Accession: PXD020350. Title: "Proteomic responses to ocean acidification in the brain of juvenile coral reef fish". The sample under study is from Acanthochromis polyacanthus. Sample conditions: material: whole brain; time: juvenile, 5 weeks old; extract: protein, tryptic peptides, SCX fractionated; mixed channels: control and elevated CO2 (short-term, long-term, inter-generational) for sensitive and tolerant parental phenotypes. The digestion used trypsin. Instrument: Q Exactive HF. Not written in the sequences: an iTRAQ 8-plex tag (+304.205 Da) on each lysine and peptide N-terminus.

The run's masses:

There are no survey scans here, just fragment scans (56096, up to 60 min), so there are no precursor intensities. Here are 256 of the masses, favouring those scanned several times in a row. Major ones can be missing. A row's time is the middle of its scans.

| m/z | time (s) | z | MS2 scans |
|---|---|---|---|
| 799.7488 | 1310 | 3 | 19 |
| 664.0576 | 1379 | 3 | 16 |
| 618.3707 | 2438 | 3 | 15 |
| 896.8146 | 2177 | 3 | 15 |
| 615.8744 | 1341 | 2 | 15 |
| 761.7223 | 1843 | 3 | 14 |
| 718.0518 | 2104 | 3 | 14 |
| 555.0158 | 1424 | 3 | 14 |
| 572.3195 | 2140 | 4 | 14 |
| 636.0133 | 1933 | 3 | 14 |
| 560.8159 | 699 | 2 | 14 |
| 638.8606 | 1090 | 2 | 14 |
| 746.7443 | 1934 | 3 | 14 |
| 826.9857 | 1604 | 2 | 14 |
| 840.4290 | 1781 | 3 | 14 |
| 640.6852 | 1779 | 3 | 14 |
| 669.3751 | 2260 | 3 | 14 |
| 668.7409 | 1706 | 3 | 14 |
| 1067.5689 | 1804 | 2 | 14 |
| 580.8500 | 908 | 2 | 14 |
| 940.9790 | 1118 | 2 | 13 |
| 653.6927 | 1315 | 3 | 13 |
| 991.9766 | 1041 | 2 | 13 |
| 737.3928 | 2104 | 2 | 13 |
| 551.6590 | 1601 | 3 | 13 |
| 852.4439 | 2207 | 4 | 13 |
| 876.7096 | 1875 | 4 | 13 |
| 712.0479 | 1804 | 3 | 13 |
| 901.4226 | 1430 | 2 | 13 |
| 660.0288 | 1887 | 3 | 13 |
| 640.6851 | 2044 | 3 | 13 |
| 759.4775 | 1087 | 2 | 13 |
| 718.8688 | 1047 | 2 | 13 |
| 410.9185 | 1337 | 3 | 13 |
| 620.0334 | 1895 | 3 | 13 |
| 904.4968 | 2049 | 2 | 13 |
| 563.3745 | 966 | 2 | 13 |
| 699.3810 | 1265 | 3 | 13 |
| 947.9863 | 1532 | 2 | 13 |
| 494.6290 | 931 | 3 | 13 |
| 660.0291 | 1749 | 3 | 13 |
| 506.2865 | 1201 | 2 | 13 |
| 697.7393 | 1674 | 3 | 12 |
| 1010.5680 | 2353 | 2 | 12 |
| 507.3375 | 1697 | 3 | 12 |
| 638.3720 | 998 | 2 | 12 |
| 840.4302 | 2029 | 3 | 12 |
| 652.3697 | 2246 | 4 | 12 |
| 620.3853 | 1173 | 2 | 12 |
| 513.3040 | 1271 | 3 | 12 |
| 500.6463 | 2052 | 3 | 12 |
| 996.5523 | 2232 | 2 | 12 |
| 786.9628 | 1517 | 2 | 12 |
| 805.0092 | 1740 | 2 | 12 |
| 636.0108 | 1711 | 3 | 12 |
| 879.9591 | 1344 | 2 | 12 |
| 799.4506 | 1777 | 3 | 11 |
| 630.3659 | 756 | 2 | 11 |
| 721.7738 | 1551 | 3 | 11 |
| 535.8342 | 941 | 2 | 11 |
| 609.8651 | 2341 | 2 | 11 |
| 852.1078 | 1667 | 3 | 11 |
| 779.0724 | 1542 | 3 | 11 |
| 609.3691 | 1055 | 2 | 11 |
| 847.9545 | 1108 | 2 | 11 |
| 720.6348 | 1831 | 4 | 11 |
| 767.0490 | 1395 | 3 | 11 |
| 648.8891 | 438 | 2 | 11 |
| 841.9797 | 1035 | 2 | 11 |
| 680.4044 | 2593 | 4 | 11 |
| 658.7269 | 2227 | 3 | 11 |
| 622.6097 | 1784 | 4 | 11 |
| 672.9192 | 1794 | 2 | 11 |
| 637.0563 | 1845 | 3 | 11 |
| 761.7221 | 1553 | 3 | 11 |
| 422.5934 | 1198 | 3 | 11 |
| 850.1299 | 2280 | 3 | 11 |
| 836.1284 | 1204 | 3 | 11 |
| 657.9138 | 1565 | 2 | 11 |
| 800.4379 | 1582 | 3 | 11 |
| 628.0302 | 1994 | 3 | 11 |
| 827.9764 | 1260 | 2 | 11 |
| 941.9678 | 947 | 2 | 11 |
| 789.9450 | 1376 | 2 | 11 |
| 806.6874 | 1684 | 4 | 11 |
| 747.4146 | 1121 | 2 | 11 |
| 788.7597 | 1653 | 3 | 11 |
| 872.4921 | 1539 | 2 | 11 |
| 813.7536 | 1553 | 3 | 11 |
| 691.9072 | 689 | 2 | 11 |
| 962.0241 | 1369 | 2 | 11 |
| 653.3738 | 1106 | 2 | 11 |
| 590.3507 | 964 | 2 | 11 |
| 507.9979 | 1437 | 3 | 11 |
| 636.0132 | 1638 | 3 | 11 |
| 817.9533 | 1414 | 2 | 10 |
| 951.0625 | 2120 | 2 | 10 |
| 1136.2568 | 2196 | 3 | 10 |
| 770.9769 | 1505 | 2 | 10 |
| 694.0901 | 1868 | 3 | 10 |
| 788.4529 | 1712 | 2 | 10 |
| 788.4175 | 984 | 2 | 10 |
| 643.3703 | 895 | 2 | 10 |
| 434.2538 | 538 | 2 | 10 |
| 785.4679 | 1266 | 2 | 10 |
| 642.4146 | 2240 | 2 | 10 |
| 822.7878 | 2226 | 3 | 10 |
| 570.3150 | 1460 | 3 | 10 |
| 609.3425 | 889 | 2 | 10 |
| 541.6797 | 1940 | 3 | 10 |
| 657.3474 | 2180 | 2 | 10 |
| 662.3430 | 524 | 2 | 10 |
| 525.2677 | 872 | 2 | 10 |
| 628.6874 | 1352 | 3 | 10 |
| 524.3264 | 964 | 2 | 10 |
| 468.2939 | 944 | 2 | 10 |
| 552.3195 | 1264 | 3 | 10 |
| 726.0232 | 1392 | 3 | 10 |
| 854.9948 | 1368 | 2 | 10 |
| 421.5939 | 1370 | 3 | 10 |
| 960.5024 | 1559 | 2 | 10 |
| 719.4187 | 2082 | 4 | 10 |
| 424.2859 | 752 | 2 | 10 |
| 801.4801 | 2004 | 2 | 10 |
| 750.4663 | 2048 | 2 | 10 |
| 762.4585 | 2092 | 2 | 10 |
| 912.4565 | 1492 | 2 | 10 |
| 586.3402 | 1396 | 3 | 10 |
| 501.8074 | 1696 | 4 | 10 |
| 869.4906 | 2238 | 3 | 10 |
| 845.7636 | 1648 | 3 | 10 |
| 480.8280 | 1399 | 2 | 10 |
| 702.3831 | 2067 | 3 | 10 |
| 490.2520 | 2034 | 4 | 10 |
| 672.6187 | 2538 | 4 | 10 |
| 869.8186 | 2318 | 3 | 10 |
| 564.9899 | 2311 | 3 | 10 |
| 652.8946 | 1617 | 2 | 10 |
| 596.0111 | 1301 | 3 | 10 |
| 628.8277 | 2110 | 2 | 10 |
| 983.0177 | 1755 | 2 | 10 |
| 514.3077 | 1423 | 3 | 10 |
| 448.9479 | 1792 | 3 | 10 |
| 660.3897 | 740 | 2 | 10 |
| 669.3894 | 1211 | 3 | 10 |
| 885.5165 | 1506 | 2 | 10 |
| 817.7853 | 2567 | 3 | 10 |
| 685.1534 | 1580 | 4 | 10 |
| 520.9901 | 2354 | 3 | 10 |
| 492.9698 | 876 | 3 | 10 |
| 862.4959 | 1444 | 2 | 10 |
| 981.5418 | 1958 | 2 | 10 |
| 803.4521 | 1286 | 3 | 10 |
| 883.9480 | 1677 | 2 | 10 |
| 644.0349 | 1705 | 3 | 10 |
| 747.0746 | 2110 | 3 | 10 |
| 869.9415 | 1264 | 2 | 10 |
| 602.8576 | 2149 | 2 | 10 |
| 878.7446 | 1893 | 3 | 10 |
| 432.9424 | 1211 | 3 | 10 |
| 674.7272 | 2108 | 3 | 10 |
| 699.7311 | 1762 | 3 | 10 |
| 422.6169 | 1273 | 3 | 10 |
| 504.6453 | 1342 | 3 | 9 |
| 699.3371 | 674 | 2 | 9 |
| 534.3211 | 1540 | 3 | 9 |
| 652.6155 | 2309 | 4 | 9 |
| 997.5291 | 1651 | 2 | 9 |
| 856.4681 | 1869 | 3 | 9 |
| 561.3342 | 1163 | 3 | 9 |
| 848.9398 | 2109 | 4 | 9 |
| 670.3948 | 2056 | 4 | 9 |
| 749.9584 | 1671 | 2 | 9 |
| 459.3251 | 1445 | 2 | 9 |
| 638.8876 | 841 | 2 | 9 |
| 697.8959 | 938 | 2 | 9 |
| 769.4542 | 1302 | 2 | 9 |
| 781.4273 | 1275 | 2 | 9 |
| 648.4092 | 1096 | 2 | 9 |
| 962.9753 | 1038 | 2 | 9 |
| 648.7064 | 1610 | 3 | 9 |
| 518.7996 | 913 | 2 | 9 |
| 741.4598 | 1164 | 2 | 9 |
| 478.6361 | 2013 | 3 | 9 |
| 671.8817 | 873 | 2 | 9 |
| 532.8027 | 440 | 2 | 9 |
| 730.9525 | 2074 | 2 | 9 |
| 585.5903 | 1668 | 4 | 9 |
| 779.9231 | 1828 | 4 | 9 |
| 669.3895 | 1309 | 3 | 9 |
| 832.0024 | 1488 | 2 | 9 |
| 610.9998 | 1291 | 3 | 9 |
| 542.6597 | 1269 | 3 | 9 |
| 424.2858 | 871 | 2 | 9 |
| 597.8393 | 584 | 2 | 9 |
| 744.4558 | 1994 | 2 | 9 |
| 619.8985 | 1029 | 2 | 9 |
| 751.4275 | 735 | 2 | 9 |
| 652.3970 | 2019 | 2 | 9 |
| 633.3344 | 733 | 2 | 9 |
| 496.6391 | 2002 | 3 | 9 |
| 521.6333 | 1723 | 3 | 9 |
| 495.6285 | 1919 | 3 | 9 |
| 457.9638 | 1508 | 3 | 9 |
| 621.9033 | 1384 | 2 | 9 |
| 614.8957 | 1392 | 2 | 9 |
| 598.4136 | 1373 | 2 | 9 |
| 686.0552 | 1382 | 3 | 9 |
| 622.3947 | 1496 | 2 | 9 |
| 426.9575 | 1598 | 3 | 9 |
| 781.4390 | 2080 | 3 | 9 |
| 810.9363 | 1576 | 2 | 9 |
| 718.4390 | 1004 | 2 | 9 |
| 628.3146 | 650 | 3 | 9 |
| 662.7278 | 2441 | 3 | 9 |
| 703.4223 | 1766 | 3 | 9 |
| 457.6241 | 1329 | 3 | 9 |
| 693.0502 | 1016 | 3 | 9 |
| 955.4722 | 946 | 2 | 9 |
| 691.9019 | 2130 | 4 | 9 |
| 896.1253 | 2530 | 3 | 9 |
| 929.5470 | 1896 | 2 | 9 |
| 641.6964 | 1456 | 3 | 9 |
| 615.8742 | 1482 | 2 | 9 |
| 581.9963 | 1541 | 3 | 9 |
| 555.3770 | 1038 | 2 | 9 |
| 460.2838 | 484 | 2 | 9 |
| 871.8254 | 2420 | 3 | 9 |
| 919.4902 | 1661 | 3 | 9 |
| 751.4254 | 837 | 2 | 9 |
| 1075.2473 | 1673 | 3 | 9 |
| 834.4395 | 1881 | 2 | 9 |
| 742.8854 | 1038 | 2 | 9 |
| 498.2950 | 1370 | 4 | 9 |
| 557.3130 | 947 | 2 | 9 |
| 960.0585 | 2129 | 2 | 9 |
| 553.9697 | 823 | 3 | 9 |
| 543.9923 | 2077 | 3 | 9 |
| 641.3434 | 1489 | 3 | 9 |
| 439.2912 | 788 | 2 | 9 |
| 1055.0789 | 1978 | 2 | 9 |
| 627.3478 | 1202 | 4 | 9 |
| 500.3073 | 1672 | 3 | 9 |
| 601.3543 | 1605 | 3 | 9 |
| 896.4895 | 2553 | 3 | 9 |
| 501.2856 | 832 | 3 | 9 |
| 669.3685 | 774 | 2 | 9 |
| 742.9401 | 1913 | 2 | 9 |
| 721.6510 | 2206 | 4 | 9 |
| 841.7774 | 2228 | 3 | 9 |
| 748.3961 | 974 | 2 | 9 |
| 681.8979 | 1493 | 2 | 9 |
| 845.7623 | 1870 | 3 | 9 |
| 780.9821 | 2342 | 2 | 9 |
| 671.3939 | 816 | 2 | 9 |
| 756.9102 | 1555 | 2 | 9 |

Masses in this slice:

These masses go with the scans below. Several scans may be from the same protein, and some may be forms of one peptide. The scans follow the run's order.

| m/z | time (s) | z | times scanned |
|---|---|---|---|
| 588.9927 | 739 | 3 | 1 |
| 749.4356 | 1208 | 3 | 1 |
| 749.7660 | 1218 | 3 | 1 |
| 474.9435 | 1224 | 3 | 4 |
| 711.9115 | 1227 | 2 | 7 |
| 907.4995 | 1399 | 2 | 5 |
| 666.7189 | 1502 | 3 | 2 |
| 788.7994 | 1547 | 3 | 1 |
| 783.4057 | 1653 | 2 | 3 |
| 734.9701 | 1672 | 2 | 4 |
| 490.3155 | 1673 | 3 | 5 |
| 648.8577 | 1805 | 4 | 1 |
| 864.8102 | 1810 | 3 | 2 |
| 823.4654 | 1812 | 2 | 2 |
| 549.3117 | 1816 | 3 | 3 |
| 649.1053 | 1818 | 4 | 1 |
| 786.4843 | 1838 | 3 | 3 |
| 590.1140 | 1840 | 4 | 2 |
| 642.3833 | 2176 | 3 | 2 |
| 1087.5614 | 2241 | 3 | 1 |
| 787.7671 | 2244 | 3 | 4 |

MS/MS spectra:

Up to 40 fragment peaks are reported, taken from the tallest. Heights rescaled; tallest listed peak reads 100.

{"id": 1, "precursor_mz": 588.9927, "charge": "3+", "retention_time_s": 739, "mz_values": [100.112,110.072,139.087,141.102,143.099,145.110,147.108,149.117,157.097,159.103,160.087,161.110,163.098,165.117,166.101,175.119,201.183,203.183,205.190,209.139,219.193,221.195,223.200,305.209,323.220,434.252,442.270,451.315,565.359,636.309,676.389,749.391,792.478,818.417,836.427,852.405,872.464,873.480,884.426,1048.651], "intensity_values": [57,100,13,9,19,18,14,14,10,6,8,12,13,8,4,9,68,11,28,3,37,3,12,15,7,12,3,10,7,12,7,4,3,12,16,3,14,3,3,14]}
Shortlist: {"ESDLSHVQNK": "99%"}
From: Heterogeneous nuclear ribonucleoprotein R (A0A3Q1FBT4)
Peak annotations:
y1: 451.315
y2: 565.359
y4: 792.478
b1: 434.252
b3: 636.309
b4: 749.391
b5: 836.427
y3-NH3: 676.389
b5-H2O: 818.417
immonium H: 110.072
cleaved tag: 305.209

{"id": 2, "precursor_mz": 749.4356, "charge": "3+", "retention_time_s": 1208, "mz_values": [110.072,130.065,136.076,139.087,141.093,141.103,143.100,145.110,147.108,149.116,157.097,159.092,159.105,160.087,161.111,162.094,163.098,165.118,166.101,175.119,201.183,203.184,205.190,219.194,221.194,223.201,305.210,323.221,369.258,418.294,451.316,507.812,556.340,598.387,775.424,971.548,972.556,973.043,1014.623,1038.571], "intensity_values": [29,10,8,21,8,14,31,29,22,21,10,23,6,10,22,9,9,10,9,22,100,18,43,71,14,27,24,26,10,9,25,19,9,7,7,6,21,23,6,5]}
Shortlist: {"KYGGPPPEDVFK": "90%"}
From: Heterogeneous nuclear ribonucleoprotein R (A0A3Q1FBT4)
Peak annotations:
y1: 451.316
y2: 598.387
y6: 1038.571
b1++: 369.258
b4: 1014.623
b4++: 507.812
b5++: 556.340
b9++: 775.424
immonium Y: 136.076
cleaved tag: 305.210

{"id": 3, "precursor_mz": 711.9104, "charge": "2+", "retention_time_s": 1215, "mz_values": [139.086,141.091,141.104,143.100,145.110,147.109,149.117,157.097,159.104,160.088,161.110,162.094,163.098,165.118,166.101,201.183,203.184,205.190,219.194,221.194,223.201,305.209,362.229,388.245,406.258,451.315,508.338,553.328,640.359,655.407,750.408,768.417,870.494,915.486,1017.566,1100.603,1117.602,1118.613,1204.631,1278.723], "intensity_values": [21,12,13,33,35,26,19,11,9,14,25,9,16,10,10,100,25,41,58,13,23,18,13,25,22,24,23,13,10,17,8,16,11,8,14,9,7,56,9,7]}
Shortlist: {"TFSQFGK": "99%"}
From: Heterogeneous nuclear ribonucleoprotein R (A0A3Q1FBT4)
Peak annotations:
y1: 451.315
y2: 508.338
y3: 655.407
y5: 870.494
y6: 1017.566
b1: 406.258
b2: 553.328
b3: 640.359
b4: 768.417
b5: 915.486
b4-H2O: 750.408
cleaved tag: 305.209

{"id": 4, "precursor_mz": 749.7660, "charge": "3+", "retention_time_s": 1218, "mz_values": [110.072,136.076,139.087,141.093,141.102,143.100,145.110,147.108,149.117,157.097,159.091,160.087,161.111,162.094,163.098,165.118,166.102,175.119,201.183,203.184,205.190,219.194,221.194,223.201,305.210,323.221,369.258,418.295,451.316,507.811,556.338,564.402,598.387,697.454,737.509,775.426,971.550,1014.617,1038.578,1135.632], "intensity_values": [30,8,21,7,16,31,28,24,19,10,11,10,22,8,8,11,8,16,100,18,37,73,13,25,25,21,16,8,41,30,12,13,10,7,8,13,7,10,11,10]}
Shortlist: {"KYGGPPPEDVFK picked at isotope +1": "99%"}
From: Heterogeneous nuclear ribonucleoprotein R (A0A3Q1FBT4)
Peak annotations:
y1: 451.316
y2: 598.387
y3: 697.454
y6: 1038.578
y7: 1135.632
b1: 737.509
b1++: 369.258
b4: 1014.617
b4++: 507.811
b5++: 556.338
b9++: 775.426
immonium Y: 136.076
cleaved tag: 305.210

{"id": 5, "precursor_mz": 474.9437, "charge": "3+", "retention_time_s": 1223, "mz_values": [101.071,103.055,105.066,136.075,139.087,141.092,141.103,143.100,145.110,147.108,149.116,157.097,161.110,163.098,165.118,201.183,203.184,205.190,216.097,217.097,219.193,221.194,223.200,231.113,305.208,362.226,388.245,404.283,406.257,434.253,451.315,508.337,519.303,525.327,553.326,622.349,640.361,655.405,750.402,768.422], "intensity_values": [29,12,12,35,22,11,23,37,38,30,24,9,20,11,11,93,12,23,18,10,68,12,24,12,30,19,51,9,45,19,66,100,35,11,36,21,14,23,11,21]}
Same neutral mass as scan 3, in a different charge state and at about the same time. Shared peaks include that scan's b1, b2, b3, b4, y1, y2 and y3.
Shortlist: {"TFSQFGK": "99%"}
From: Heterogeneous nuclear ribonucleoprotein R (A0A3Q1FBT4)
Peak annotations:
y1: 451.315
y2: 508.337
y3: 655.405
b1: 406.257
b2: 553.326
b3: 640.361
b4: 768.422
b3-H2O: 622.349
b4-H2O: 750.402
a2: 525.327
immonium Q: 101.071
cleaved tag: 305.208

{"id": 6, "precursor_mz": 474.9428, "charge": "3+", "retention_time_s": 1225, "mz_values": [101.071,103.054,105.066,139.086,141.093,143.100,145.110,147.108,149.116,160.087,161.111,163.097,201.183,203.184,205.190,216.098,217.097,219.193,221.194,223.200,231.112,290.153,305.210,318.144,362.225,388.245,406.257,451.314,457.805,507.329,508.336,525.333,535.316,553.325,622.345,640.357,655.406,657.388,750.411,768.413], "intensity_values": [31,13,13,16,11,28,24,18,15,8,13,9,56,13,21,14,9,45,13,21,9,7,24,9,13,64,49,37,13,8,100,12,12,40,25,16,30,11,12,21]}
The same neutral mass as scan 3, at another charge and at about the same time. The peaks in common include that scan's b1, b2, b3, b4, y1, y2 and y3.
Shortlist: {"TFSQFGK": "99%"}
From: Heterogeneous nuclear ribonucleoprotein R (A0A3Q1FBT4)
Peak annotations:
y1: 451.314
y2: 508.336
y3: 655.406
b1: 406.257
b2: 553.325
b3: 640.357
b4: 768.413
b2-H2O: 535.316
b3-H2O: 622.345
b4-H2O: 750.411
a2: 525.333
immonium Q: 101.071
cleaved tag: 305.210

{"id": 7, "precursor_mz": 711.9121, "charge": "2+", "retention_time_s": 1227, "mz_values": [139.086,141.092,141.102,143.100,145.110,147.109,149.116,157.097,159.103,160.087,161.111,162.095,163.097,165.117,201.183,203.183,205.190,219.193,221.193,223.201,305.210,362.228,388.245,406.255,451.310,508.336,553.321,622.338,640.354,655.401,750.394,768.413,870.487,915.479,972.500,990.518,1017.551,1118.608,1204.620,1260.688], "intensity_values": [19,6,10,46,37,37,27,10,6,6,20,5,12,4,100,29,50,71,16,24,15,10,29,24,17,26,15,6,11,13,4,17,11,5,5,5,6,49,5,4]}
Same neutral mass as scan 5, at another charge and at about the same time. Shared peaks include scan 5's b1, b2, b3, b4, y1, y2 and y3.
Shortlist: {"TFSQFGK": "99%"}
From: Heterogeneous nuclear ribonucleoprotein R (A0A3Q1FBT4)
Peak annotations:
y1: 451.310
y2: 508.336
y3: 655.401
y5: 870.487
y6: 1017.551
b1: 406.255
b2: 553.321
b3: 640.354
b4: 768.413
b5: 915.479
b6: 972.500
b3-H2O: 622.338
b4-H2O: 750.394
cleaved tag: 305.210

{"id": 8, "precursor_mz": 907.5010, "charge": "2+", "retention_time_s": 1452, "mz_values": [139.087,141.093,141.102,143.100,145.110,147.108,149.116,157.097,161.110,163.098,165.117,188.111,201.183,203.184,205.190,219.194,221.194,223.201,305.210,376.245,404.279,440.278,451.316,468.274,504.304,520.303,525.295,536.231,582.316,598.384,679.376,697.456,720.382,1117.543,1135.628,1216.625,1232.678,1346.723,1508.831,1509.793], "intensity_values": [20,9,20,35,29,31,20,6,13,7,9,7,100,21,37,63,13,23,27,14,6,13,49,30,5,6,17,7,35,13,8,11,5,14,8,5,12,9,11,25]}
Against scan 2, this peptide measures about 432.30 Da lighter. Recurring here: scan 2's y1 and y2. Moved by the same mass: that scan's b4 to 582.316 (b3 here).
Shortlist: {"YGGPPPEDVFK": "99%"}
From: Heterogeneous nuclear ribonucleoprotein R (A0A3Q1FBT4)
Peak annotations:
y1: 451.316
y2: 598.384
y3: 697.456
y7: 1135.628
y8: 1232.678
y10: 1346.723
b1: 468.274
b2: 525.295
b3: 582.316
b4: 679.376
b8: 1117.543
a1: 440.278
int(PPPED): 536.231
cleaved tag: 305.210

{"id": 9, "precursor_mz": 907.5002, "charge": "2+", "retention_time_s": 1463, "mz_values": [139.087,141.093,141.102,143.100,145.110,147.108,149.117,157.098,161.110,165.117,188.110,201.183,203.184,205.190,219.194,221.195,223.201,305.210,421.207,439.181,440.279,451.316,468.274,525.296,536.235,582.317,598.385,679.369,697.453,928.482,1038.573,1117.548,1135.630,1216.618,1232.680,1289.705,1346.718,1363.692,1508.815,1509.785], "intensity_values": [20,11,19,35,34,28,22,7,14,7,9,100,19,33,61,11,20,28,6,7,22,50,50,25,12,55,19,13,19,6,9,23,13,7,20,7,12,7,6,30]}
The same precursor as scan 8 and at about the same time. Recurring here: that scan's b4, b8, y1, y2, y3, y7, y8 and y10.
Shortlist: {"YGGPPPEDVFK": "99%"}
From: Heterogeneous nuclear ribonucleoprotein R (A0A3Q1FBT4)
Peak annotations:
y1: 451.316
y2: 598.385
y3: 697.453
y6: 1038.573
y7: 1135.630
y8: 1232.680
y9: 1289.705
y10: 1346.718
b1: 468.274
b2: 525.296
b3: 582.317
b4: 679.369
b8: 1117.548
b9: 1216.618
a1: 440.279
int(PPPE): 421.207
int(PPED): 439.181
int(PPPED): 536.235
cleaved tag: 305.210

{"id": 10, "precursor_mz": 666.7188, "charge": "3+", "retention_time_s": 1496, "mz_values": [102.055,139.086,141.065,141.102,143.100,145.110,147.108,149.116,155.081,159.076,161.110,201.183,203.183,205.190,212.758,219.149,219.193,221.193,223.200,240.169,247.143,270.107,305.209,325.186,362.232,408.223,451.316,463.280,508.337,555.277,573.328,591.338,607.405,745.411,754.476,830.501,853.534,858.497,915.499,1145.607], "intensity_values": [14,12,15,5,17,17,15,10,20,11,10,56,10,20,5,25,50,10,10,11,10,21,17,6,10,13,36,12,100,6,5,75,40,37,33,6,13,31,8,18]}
Shortlist: {"GTQPGIGTEVFVGK": "99%"}
From: Heterogeneous nuclear ribonucleoprotein R (A0A3Q1FBT4)
Peak annotations:
y1: 451.316
y2: 508.337
y3: 607.405
y4: 754.476
y5: 853.534
b1: 362.232
b2: 463.280
b3: 591.338
b5: 745.411
b6: 858.497
b9: 1145.607
b3-H2O: 573.328
a6: 830.501
int(GT-H2O): 141.065
int(PG): 155.081
int(GT): 159.076
int(VF-CO): 219.149
int(VF): 247.143
int(PGIG): 325.186
int(PGIGTE): 555.277
immonium E: 102.055
cleaved tag: 305.209

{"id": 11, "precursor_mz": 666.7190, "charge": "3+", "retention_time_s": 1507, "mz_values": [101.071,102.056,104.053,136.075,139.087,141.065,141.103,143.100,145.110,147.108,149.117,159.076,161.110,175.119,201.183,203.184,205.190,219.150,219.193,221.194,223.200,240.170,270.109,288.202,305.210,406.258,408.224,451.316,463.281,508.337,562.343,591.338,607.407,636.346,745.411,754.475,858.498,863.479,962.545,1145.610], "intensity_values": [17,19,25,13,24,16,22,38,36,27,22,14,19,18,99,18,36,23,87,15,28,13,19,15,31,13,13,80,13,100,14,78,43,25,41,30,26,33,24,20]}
Same precursor as scan 10 and at about the same time. Recurring here: scan 10's b3, b5, b6, b9, y1, y2, y3 and y4.
Shortlist: {"GTQPGIGTEVFVGK": "99%"}
From: Heterogeneous nuclear ribonucleoprotein R (A0A3Q1FBT4)
Peak annotations:
y1: 451.316
y2: 508.337
y3: 607.407
y4: 754.475
b2: 463.281
b3: 591.338
b5: 745.411
b6: 858.498
b9: 1145.610
immonium Q: 101.071
immonium E: 102.056
cleaved tag: 305.210

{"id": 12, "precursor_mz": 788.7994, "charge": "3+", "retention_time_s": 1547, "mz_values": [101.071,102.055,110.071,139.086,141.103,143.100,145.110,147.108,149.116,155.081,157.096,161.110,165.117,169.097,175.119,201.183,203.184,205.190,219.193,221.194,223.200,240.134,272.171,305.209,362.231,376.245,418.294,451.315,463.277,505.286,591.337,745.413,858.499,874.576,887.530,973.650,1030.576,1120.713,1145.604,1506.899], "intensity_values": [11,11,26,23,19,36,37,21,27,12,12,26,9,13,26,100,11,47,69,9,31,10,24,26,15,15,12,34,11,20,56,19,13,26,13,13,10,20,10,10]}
Relative to scan 11, the neutral mass is about 366.24 Da heavier. Shared peaks include that scan's b2, b3, b5, b6 and b9. Shifted by that mass: scan 11's y2 to 874.576 (y5 here), y3 to 973.650 (y6 here), y4 to 1120.713 (y7 here).
Shortlist: {"GTQPGIGTEVFVGKIPR": "99%"}
From: Heterogeneous nuclear ribonucleoprotein R (A0A3Q1FBT4)
Peak annotations:
y1: 175.119
y2: 272.171
y5: 874.576
y6: 973.650
y7: 1120.713
y11: 1506.899
y14++: 887.530
b1: 362.231
b2: 463.277
b3: 591.337
b5: 745.413
b6: 858.499
b9: 1145.604
immonium Q: 101.071
immonium E: 102.055
cleaved tag: 305.209

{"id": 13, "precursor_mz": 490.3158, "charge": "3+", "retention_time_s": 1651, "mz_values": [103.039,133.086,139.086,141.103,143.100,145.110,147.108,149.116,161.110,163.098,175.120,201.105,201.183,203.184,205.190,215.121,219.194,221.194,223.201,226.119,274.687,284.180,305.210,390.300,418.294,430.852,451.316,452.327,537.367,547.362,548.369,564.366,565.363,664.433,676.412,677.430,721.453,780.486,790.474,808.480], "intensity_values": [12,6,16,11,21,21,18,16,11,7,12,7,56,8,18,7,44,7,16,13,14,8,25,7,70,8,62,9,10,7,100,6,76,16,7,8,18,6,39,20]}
Shortlist: {"LFVGSIPK": "99%"}
From: Heterogeneous nuclear ribonucleoprotein R (A0A3Q1FBT4)
Peak annotations:
y1: 451.316
y2: 548.369
y2++: 274.687
b1: 418.294
b2: 565.363
b3: 664.433
b4: 721.453
b5: 808.480
b5-H2O: 790.474
a1: 390.300
a2: 537.367
a5: 780.486
cleaved tag: 305.210

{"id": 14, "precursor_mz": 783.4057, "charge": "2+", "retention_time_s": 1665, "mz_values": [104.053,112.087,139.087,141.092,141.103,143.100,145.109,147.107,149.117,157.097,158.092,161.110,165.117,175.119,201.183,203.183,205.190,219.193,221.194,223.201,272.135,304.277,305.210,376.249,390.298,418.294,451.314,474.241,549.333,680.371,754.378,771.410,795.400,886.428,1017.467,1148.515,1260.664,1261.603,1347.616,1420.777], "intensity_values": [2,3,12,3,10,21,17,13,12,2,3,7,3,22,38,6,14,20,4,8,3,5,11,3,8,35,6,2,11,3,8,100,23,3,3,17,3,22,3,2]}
Shortlist: {"LMMDPLSGQNR": "99%"}
From: Heterogeneous nuclear ribonucleoprotein R (A0A3Q1FBT4)
Peak annotations:
y1: 175.119
y4: 474.241
y7: 771.410
y8: 886.428
y9: 1017.467
y10: 1148.515
b1: 418.294
b2: 549.333
b3: 680.371
b4: 795.400
y1-NH3: 158.092
y2-NH3: 272.135
y7-NH3: 754.378
a1: 390.298
immonium M: 104.053
immonium R-NH3: 112.087
cleaved tag: 305.210

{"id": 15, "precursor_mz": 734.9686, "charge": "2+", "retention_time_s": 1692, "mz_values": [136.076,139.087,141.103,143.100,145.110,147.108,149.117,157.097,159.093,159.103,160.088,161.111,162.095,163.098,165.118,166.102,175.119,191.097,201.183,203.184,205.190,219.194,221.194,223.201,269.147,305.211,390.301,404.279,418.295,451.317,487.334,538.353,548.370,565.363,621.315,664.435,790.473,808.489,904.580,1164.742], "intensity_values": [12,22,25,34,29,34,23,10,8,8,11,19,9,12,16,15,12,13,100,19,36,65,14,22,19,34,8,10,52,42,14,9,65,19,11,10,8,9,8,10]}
Same neutral mass as scan 13, in a different charge state. The peaks in common include scan 13's b1, b2, b3, b5, y1 and y2.
Shortlist: {"LFVGSIPK": "99%"}
From: Heterogeneous nuclear ribonucleoprotein R (A0A3Q1FBT4)
Peak annotations:
y1: 451.317
y2: 548.370
y6: 904.580
b1: 418.295
b2: 565.363
b3: 664.435
b5: 808.489
b5-H2O: 790.473
a1: 390.301
cleaved tag: 305.211

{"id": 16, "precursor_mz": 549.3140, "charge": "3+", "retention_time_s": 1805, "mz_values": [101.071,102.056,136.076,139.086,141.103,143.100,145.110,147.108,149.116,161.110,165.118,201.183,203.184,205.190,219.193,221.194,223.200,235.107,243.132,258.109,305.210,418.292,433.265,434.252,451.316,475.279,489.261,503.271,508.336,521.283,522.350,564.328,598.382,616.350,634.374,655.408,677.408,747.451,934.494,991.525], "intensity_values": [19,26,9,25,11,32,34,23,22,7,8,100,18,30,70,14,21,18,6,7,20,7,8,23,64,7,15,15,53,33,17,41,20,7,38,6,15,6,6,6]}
Shortlist: {"ESILEDFGK": "99%"}
From: Heterogeneous nuclear ribonucleoprotein R (A0A3Q1FBT4)
Peak annotations:
y1: 451.316
y2: 508.336
y3: 655.408
b1: 434.252
b2: 521.283
b3: 634.374
b4: 747.451
b6: 991.525
b2-H2O: 503.271
b3-H2O: 616.350
immonium E: 102.056
cleaved tag: 305.210

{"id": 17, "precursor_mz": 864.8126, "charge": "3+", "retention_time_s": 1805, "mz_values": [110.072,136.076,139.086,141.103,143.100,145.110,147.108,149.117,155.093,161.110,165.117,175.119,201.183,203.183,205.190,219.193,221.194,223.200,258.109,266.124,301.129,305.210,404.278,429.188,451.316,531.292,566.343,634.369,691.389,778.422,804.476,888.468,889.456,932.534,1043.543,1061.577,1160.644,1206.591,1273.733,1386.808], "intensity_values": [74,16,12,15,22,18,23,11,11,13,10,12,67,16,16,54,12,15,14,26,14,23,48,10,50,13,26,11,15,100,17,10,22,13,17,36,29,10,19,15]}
Shortlist: {"VTEGLQEVILYHQPDDK": "99%"}
From: Heterogeneous nuclear ribonucleoprotein R (A0A3Q1FBT4)
Peak annotations:
y1: 451.316
y2: 566.343
y4: 778.422
y6: 1043.543
y7: 1206.591
b1: 404.278
b3: 634.369
b4: 691.389
b5: 804.476
b6: 932.534
b7: 1061.577
b8: 1160.644
b9: 1273.733
b10: 1386.808
y5-H2O: 888.468
y5-NH3: 889.456
int(QE): 258.109
int(HQ): 266.124
int(YH): 301.129
int(YHQ): 429.188
immonium H: 110.072
immonium Y: 136.076
cleaved tag: 305.210

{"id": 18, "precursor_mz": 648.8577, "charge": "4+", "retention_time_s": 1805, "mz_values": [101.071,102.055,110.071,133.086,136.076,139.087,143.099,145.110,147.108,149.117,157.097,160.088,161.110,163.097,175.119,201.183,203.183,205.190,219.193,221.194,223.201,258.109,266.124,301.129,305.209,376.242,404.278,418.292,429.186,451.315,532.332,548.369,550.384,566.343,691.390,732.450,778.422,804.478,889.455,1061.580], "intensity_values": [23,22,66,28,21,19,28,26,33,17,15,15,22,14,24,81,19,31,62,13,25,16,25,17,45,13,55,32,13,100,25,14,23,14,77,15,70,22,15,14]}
The same neutral mass as scan 17, in a different charge state and at about the same time. Shared peaks include scan 17's b1, b4, b5, b7, y1, y2 and y4.
Shortlist: {"VTEGLQEVILYHQPDDK": "90%"}
From: Heterogeneous nuclear ribonucleoprotein R (A0A3Q1FBT4)
Peak annotations:
y1: 451.315
y2: 566.343
y4: 778.422
b1: 404.278
b4: 691.390
b5: 804.478
b7: 1061.580
y5-NH3: 889.455
int(YHQ): 429.186
immonium Q: 101.071
immonium E: 102.055
immonium H: 110.071
immonium Y: 136.076
cleaved tag: 305.209

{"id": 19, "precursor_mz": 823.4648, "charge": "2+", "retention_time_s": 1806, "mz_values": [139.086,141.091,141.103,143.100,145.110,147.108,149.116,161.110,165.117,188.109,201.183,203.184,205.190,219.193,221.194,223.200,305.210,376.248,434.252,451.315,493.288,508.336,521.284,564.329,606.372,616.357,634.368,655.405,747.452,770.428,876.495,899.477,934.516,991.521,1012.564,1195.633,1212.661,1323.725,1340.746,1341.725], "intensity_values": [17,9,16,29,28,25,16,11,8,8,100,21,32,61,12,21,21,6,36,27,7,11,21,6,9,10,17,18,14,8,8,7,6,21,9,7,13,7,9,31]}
Same neutral mass as scan 16, in a different charge state and at about the same time. Recurring here: that scan's b1, b2, b3, b4, b6, y1, y2 and y3.
Shortlist: {"ESILEDFGK": "99%"}
From: Heterogeneous nuclear ribonucleoprotein R (A0A3Q1FBT4)
Peak annotations:
y1: 451.315
y2: 508.336
y3: 655.405
y4: 770.428
y5: 899.477
y6: 1012.564
y8: 1212.661
b1: 434.252
b2: 521.284
b3: 634.368
b4: 747.452
b5: 876.495
b6: 991.521
b3-H2O: 616.357
a2: 493.288
a3: 606.372
cleaved tag: 305.210

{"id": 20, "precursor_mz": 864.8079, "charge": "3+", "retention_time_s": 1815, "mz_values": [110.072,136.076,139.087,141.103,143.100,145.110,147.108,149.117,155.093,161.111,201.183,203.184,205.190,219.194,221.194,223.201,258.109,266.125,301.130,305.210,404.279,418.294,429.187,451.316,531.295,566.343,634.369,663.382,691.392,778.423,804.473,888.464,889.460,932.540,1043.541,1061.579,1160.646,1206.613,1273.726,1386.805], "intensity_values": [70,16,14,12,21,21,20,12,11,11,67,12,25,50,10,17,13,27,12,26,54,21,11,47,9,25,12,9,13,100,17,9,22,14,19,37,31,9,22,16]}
Same neutral mass as scan 18, in a different charge state and at about the same time. Shared peaks include that scan's b1, b4, b5, b7, y1, y2 and y4.
Shortlist: {"VTEGLQEVILYHQPDDK": "99%"}
From: Heterogeneous nuclear ribonucleoprotein R (A0A3Q1FBT4)
Peak annotations:
y1: 451.316
y2: 566.343
y4: 778.423
y6: 1043.541
y7: 1206.613
b1: 404.279
b3: 634.369
b4: 691.392
b5: 804.473
b6: 932.540
b7: 1061.579
b8: 1160.646
b9: 1273.726
b10: 1386.805
y5-H2O: 888.464
y5-NH3: 889.460
int(QE): 258.109
int(HQ): 266.125
int(YH): 301.130
int(YHQ): 429.187
immonium H: 110.072
immonium Y: 136.076
cleaved tag: 305.210

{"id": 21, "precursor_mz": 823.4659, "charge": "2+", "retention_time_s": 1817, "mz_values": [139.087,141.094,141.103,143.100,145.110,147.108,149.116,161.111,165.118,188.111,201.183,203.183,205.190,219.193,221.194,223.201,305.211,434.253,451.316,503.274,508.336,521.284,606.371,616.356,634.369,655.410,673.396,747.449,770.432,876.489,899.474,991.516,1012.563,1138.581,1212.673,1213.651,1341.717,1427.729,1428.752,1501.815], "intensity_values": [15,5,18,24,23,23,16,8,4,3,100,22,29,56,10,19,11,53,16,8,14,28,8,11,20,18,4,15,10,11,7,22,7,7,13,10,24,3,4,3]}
Same precursor as scan 19 and at about the same time. Shared peaks include scan 19's b6, y1, y2, y3, y4, y5, y6 and y8.
Shortlist: {"ESILEDFGK": "99%"}
From: Heterogeneous nuclear ribonucleoprotein R (A0A3Q1FBT4)
Peak annotations:
y1: 451.316
y2: 508.336
y3: 655.410
y4: 770.432
y5: 899.474
y6: 1012.563
y8: 1212.673
b1: 434.253
b2: 521.284
b3: 634.369
b4: 747.449
b5: 876.489
b6: 991.516
b7: 1138.581
b2-H2O: 503.274
b3-H2O: 616.356
a3: 606.371
cleaved tag: 305.211

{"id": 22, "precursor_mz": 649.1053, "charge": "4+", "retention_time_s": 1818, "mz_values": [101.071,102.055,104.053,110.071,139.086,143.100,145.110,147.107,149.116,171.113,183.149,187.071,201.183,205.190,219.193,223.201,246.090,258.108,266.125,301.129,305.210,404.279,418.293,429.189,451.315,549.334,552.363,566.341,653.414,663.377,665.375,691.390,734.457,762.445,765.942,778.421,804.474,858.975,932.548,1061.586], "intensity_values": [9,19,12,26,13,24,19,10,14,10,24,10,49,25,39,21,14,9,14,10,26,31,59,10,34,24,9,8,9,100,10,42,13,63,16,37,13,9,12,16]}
Shortlist: {"VTEGLQEVILYHQPDDK picked at isotope +1": "75%", "VTEGLQEVILYHQ[Deamidated]PDDK": "25%"}
From: Heterogeneous nuclear ribonucleoprotein R (A0A3Q1FBT4)
Peak annotations, taking the likeliest candidate:
y1: 451.315
y2: 566.341
y4: 778.421
b1: 404.279
b4: 691.390
b5: 804.474
b7: 1061.586
int(YHQ): 429.189
immonium Q: 101.071
immonium E: 102.055
immonium H: 110.071
cleaved tag: 305.210

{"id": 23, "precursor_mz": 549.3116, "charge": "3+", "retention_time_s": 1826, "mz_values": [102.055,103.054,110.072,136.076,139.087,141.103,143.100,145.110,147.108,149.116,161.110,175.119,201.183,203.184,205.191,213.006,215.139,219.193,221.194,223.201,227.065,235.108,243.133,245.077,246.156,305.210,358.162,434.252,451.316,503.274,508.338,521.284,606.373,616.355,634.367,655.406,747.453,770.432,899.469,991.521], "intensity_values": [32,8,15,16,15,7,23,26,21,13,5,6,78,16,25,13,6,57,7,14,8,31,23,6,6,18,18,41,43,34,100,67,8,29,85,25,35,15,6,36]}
The same neutral mass as scan 19, in a different charge state and at about the same time. Recurring here: scan 19's b3, b4, b6, y1, y2, y3, y4 and y5.
Shortlist: {"ESILEDFGK": "99%"}
From: Heterogeneous nuclear ribonucleoprotein R (A0A3Q1FBT4)
Peak annotations:
y1: 451.316
y2: 508.338
y3: 655.406
y4: 770.432
y5: 899.469
b1: 434.252
b2: 521.284
b3: 634.367
b4: 747.453
b6: 991.521
y2-NH3++: 246.156
b2-H2O: 503.274
b3-H2O: 616.355
a3: 606.373
int(LE-CO): 215.139
int(ED-H2O): 227.065
int(LE): 243.133
int(ED): 245.077
int(LED): 358.162
immonium E: 102.055
cleaved tag: 305.210

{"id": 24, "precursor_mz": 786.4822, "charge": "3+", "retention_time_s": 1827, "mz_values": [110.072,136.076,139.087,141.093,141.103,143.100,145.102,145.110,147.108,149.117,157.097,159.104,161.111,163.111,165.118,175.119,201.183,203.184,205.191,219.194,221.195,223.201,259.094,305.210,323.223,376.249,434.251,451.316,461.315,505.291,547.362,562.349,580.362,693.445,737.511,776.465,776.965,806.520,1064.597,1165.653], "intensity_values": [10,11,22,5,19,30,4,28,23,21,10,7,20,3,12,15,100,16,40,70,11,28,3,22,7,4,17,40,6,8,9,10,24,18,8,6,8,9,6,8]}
Shortlist: {"KLATAVTEELLEK": "99%"}
From: Heterogeneous nuclear ribonucleoprotein R (A0A3Q1FBT4)
Peak annotations:
y1: 451.316
y2: 580.362
y3: 693.445
y4: 806.520
y6: 1064.597
y7: 1165.653
b1: 737.511
b3++: 461.315
b5++: 547.362
b9++: 776.465
y2-H2O: 562.349
cleaved tag: 305.210
b9++ isotope: 776.965

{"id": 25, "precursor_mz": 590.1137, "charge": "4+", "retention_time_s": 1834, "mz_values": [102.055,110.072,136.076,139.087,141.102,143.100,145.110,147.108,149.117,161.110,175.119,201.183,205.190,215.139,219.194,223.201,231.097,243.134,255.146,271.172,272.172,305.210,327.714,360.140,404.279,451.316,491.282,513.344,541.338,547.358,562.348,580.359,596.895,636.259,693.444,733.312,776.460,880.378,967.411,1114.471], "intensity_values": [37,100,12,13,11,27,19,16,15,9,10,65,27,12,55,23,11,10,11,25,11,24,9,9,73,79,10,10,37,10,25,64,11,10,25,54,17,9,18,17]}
Same neutral mass as scan 24, in a different charge state and at about the same time. The peaks in common include scan 24's b5++, b9++, y1, y2 and y3.
Shortlist: {"KLATAVTEELLEK": "99%"}
From: Heterogeneous nuclear ribonucleoprotein R (A0A3Q1FBT4)
Peak annotations:
y1: 451.316
y2: 580.359
y3: 693.444
b5++: 547.358
b6++: 596.895
b9++: 776.460
y2-H2O: 562.348
int(TEE): 360.140
immonium E: 102.055
cleaved tag: 305.210

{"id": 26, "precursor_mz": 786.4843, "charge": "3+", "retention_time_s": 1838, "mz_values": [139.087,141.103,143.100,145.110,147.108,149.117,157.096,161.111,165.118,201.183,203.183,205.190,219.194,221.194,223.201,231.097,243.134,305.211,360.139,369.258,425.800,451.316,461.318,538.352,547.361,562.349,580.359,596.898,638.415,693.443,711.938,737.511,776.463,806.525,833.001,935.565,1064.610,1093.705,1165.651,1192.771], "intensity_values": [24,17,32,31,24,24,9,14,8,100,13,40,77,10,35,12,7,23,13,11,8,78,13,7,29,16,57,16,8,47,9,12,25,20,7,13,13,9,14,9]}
Same neutral mass as scan 25, at another charge and at about the same time. Recurring here: that scan's b5++, b6++, b9++, y1, y2 and y3.
Shortlist: {"KLATAVTEELLEK": "99%"}
From: Heterogeneous nuclear ribonucleoprotein R (A0A3Q1FBT4)
Peak annotations:
y1: 451.316
y2: 580.359
y3: 693.443
y4: 806.525
y5: 935.565
y6: 1064.610
y7: 1165.651
b1: 737.511
b1++: 369.258
b2++: 425.800
b3++: 461.318
b5: 1093.705
b5++: 547.361
b6: 1192.771
b6++: 596.898
b8++: 711.938
b9++: 776.463
b10++: 833.001
y2-H2O: 562.349
b5-H2O++: 538.352
b7-H2O++: 638.415
int(TE): 231.097
int(EL): 243.134
int(TEE): 360.139
cleaved tag: 305.211

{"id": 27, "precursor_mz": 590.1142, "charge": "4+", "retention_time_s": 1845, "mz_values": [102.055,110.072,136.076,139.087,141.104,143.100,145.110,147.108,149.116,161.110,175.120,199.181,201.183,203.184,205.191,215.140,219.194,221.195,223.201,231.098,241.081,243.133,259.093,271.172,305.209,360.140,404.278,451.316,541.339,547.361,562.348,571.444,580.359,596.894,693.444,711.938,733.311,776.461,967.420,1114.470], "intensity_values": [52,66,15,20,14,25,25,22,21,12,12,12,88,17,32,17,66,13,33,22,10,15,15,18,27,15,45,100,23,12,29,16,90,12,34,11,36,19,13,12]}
Same precursor as scan 25 and at about the same time. Shared peaks include that scan's b5++, b6++, b9++, y1, y2 and y3.
Shortlist: {"KLATAVTEELLEK": "99%"}
From: Heterogeneous nuclear ribonucleoprotein R (A0A3Q1FBT4)
Peak annotations:
y1: 451.316
y2: 580.359
y3: 693.444
b5++: 547.361
b6++: 596.894
b8++: 711.938
b9++: 776.461
y2-H2O: 562.348
int(TEE): 360.140
immonium E: 102.055
cleaved tag: 305.209

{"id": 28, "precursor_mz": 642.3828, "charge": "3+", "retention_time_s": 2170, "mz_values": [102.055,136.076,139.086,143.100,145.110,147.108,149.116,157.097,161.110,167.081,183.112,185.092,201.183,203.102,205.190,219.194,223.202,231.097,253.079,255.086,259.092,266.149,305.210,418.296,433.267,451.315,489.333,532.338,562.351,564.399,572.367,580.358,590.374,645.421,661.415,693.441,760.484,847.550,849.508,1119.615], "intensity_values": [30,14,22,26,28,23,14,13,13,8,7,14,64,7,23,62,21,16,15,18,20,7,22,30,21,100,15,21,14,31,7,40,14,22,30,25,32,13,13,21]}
Compared with scan 24, the neutral mass is about 432.30 Da lighter. Shared peaks include scan 24's y1, y2 and y3.
Shortlist: {"LATAVTEELLEK": "99%"}
From: Heterogeneous nuclear ribonucleoprotein R (A0A3Q1FBT4)
Peak annotations:
y1: 451.315
y2: 580.358
y3: 693.441
b1: 418.296
b2: 489.333
b3: 590.374
b4: 661.415
b5: 760.484
b8: 1119.615
y2-H2O: 562.351
b3-H2O: 572.367
immonium E: 102.055
cleaved tag: 305.210
Probably mixed in: GAVLFGLDPSVIK (3+, m/z 642.06): b2 433.267, b3 532.338, y2 564.399, b4 645.421, y5 847.550, b6 849.508

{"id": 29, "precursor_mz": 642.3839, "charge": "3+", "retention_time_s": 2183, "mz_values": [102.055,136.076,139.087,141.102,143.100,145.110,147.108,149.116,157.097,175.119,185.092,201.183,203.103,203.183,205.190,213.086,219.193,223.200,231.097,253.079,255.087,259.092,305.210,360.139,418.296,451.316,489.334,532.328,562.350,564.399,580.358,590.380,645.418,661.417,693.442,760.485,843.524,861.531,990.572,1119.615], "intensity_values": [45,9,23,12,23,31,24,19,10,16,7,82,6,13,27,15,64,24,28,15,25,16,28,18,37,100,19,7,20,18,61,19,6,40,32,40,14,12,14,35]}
The same precursor as scan 28 and at about the same time. Recurring here: scan 28's b2, b3, b4, b5, b8, y1, y2 and y3.
Shortlist: {"LATAVTEELLEK": "99%"}
From: Heterogeneous nuclear ribonucleoprotein R (A0A3Q1FBT4)
Peak annotations:
y1: 451.316
y2: 580.358
y3: 693.442
b1: 418.296
b2: 489.334
b3: 590.380
b4: 661.417
b5: 760.485
b6: 861.531
b7: 990.572
b8: 1119.615
y2-H2O: 562.350
b6-H2O: 843.524
int(TE-CO): 203.103
int(TE-H2O): 213.086
int(TE): 231.097
int(EE): 259.092
int(TEE): 360.139
immonium E: 102.055
cleaved tag: 305.210

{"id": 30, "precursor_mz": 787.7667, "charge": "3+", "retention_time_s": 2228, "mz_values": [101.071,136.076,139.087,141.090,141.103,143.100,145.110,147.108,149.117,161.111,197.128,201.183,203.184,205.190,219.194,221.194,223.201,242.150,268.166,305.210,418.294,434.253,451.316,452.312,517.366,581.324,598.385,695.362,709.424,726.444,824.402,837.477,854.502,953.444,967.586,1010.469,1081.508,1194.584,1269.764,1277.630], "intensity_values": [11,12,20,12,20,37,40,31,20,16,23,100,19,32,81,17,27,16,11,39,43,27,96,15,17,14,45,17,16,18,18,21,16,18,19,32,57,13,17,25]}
Shortlist: {"EFNEEGALTVLQQFK": "99%"}
From: Heterogeneous nuclear ribonucleoprotein R (A0A3Q1FBT4)
Peak annotations:
y1: 451.316
y2: 598.385
y3: 726.444
y4: 854.502
y5: 967.586
b1: 434.253
b2: 581.324
b3: 695.362
b4: 824.402
b5: 953.444
b6: 1010.469
b7: 1081.508
b8: 1194.584
y3-NH3: 709.424
y4-NH3: 837.477
b9-H2O: 1277.630
int(GAL): 242.150
immonium Q: 101.071
cleaved tag: 305.210

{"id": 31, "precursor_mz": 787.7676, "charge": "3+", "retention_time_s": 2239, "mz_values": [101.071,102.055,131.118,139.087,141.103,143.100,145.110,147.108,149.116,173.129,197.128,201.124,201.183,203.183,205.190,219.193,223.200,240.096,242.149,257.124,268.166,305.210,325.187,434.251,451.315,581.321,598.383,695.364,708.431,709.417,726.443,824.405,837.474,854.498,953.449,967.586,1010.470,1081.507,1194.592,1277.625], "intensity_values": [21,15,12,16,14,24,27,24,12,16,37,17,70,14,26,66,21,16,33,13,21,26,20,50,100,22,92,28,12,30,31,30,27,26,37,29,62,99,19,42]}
The same precursor as scan 30 and at about the same time. The peaks in common include scan 30's b6, b7, b8, y1, y2, y3, y4 and y5.
Shortlist: {"EFNEEGALTVLQQFK": "99%"}
From: Heterogeneous nuclear ribonucleoprotein R (A0A3Q1FBT4)
Peak annotations:
y1: 451.315
y2: 598.383
y3: 726.443
y4: 854.498
y5: 967.586
b1: 434.251
b2: 581.321
b3: 695.364
b4: 824.405
b5: 953.449
b6: 1010.470
b7: 1081.507
b8: 1194.592
y3-H2O: 708.431
y3-NH3: 709.417
y4-NH3: 837.474
b9-H2O: 1277.625
int(TV-CO): 173.129
int(TV): 201.124
int(LQ): 242.149
int(QQ): 257.124
immonium Q: 101.071
immonium E: 102.055
cleaved tag: 305.210

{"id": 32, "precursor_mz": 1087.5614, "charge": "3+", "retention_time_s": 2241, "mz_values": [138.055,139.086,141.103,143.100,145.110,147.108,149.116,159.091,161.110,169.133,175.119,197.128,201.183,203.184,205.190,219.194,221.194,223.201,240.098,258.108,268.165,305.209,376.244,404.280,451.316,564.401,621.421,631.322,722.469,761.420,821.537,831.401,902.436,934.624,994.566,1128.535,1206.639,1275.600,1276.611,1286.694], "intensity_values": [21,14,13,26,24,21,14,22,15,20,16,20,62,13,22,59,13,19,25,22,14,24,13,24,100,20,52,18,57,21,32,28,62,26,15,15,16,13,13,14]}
Shortlist: {"VWGNPVTVEWADPVAEPDPEVM[Oxidation]AK": "90%"}
From: Heterogeneous nuclear ribonucleoprotein R (A0A3Q1FBT4)
Peak annotations:
y1: 451.316
y6: 994.566
y8: 1206.639
b1: 404.280
b4: 761.420
b9: 1286.694
int(PVA): 268.165
immonium W: 159.091
cleaved tag: 305.209

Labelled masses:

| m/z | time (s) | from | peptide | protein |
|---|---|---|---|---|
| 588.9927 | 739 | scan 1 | ESDLSHVQNK | Heterogeneous nuclear ribonucleoprotein R (A0A3Q1FBT4) |
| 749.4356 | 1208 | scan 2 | KYGGPPPEDVFK | Heterogeneous nuclear ribonucleoprotein R (A0A3Q1FBT4) |
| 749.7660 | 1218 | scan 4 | KYGGPPPEDVFK picked at isotope +1 | Heterogeneous nuclear ribonucleoprotein R (A0A3Q1FBT4) |
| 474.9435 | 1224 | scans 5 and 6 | TFSQFGK | Heterogeneous nuclear ribonucleoprotein R (A0A3Q1FBT4) |
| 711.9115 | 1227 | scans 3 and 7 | TFSQFGK | Heterogeneous nuclear ribonucleoprotein R (A0A3Q1FBT4) |
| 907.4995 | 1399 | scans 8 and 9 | YGGPPPEDVFK | Heterogeneous nuclear ribonucleoprotein R (A0A3Q1FBT4) |
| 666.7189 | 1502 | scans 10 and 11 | GTQPGIGTEVFVGK | Heterogeneous nuclear ribonucleoprotein R (A0A3Q1FBT4) |
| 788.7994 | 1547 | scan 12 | GTQPGIGTEVFVGKIPR | Heterogeneous nuclear ribonucleoprotein R (A0A3Q1FBT4) |
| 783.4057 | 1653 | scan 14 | LMMDPLSGQNR | Heterogeneous nuclear ribonucleoprotein R (A0A3Q1FBT4) |
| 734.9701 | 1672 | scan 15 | LFVGSIPK | Heterogeneous nuclear ribonucleoprotein R (A0A3Q1FBT4) |
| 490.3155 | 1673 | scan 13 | LFVGSIPK | Heterogeneous nuclear ribonucleoprotein R (A0A3Q1FBT4) |
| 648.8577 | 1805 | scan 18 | VTEGLQEVILYHQPDDK | Heterogeneous nuclear ribonucleoprotein R (A0A3Q1FBT4) |
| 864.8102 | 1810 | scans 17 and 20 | VTEGLQEVILYHQPDDK | Heterogeneous nuclear ribonucleoprotein R (A0A3Q1FBT4) |
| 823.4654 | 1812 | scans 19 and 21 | ESILEDFGK | Heterogeneous nuclear ribonucleoprotein R (A0A3Q1FBT4) |
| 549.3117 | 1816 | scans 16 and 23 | ESILEDFGK | Heterogeneous nuclear ribonucleoprotein R (A0A3Q1FBT4) |
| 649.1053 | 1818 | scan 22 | VTEGLQEVILYHQPDDK picked at isotope +1 (uncertain) | Heterogeneous nuclear ribonucleoprotein R (A0A3Q1FBT4) |
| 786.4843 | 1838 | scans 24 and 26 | KLATAVTEELLEK | Heterogeneous nuclear ribonucleoprotein R (A0A3Q1FBT4) |
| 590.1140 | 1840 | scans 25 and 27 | KLATAVTEELLEK | Heterogeneous nuclear ribonucleoprotein R (A0A3Q1FBT4) |
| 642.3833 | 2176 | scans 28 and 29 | LATAVTEELLEK | Heterogeneous nuclear ribonucleoprotein R (A0A3Q1FBT4) |
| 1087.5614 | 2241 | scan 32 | VWGNPVTVEWADPVAEPDPEVM[Oxidation]AK | Heterogeneous nuclear ribonucleoprotein R (A0A3Q1FBT4) |
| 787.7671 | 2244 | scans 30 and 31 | EFNEEGALTVLQQFK | Heterogeneous nuclear ribonucleoprotein R (A0A3Q1FBT4) |

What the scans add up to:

- Scans 1, 2, 3, 4, 5, 6, 7, 8, 9, 10, 11, 12, 13, 14, 15, 16, 17, 18, 19, 20, 21, 22, 23, 24, 25, 26, 27, 28, 29, 30, 31 and 32: 14 peptides of Heterogeneous nuclear ribonucleoprotein R (A0A3Q1FBT4). These scans cover residues 70-94, 146-174, 196-206, 248-255, 260-285, 316-339 and 347-366 of its 631 residues.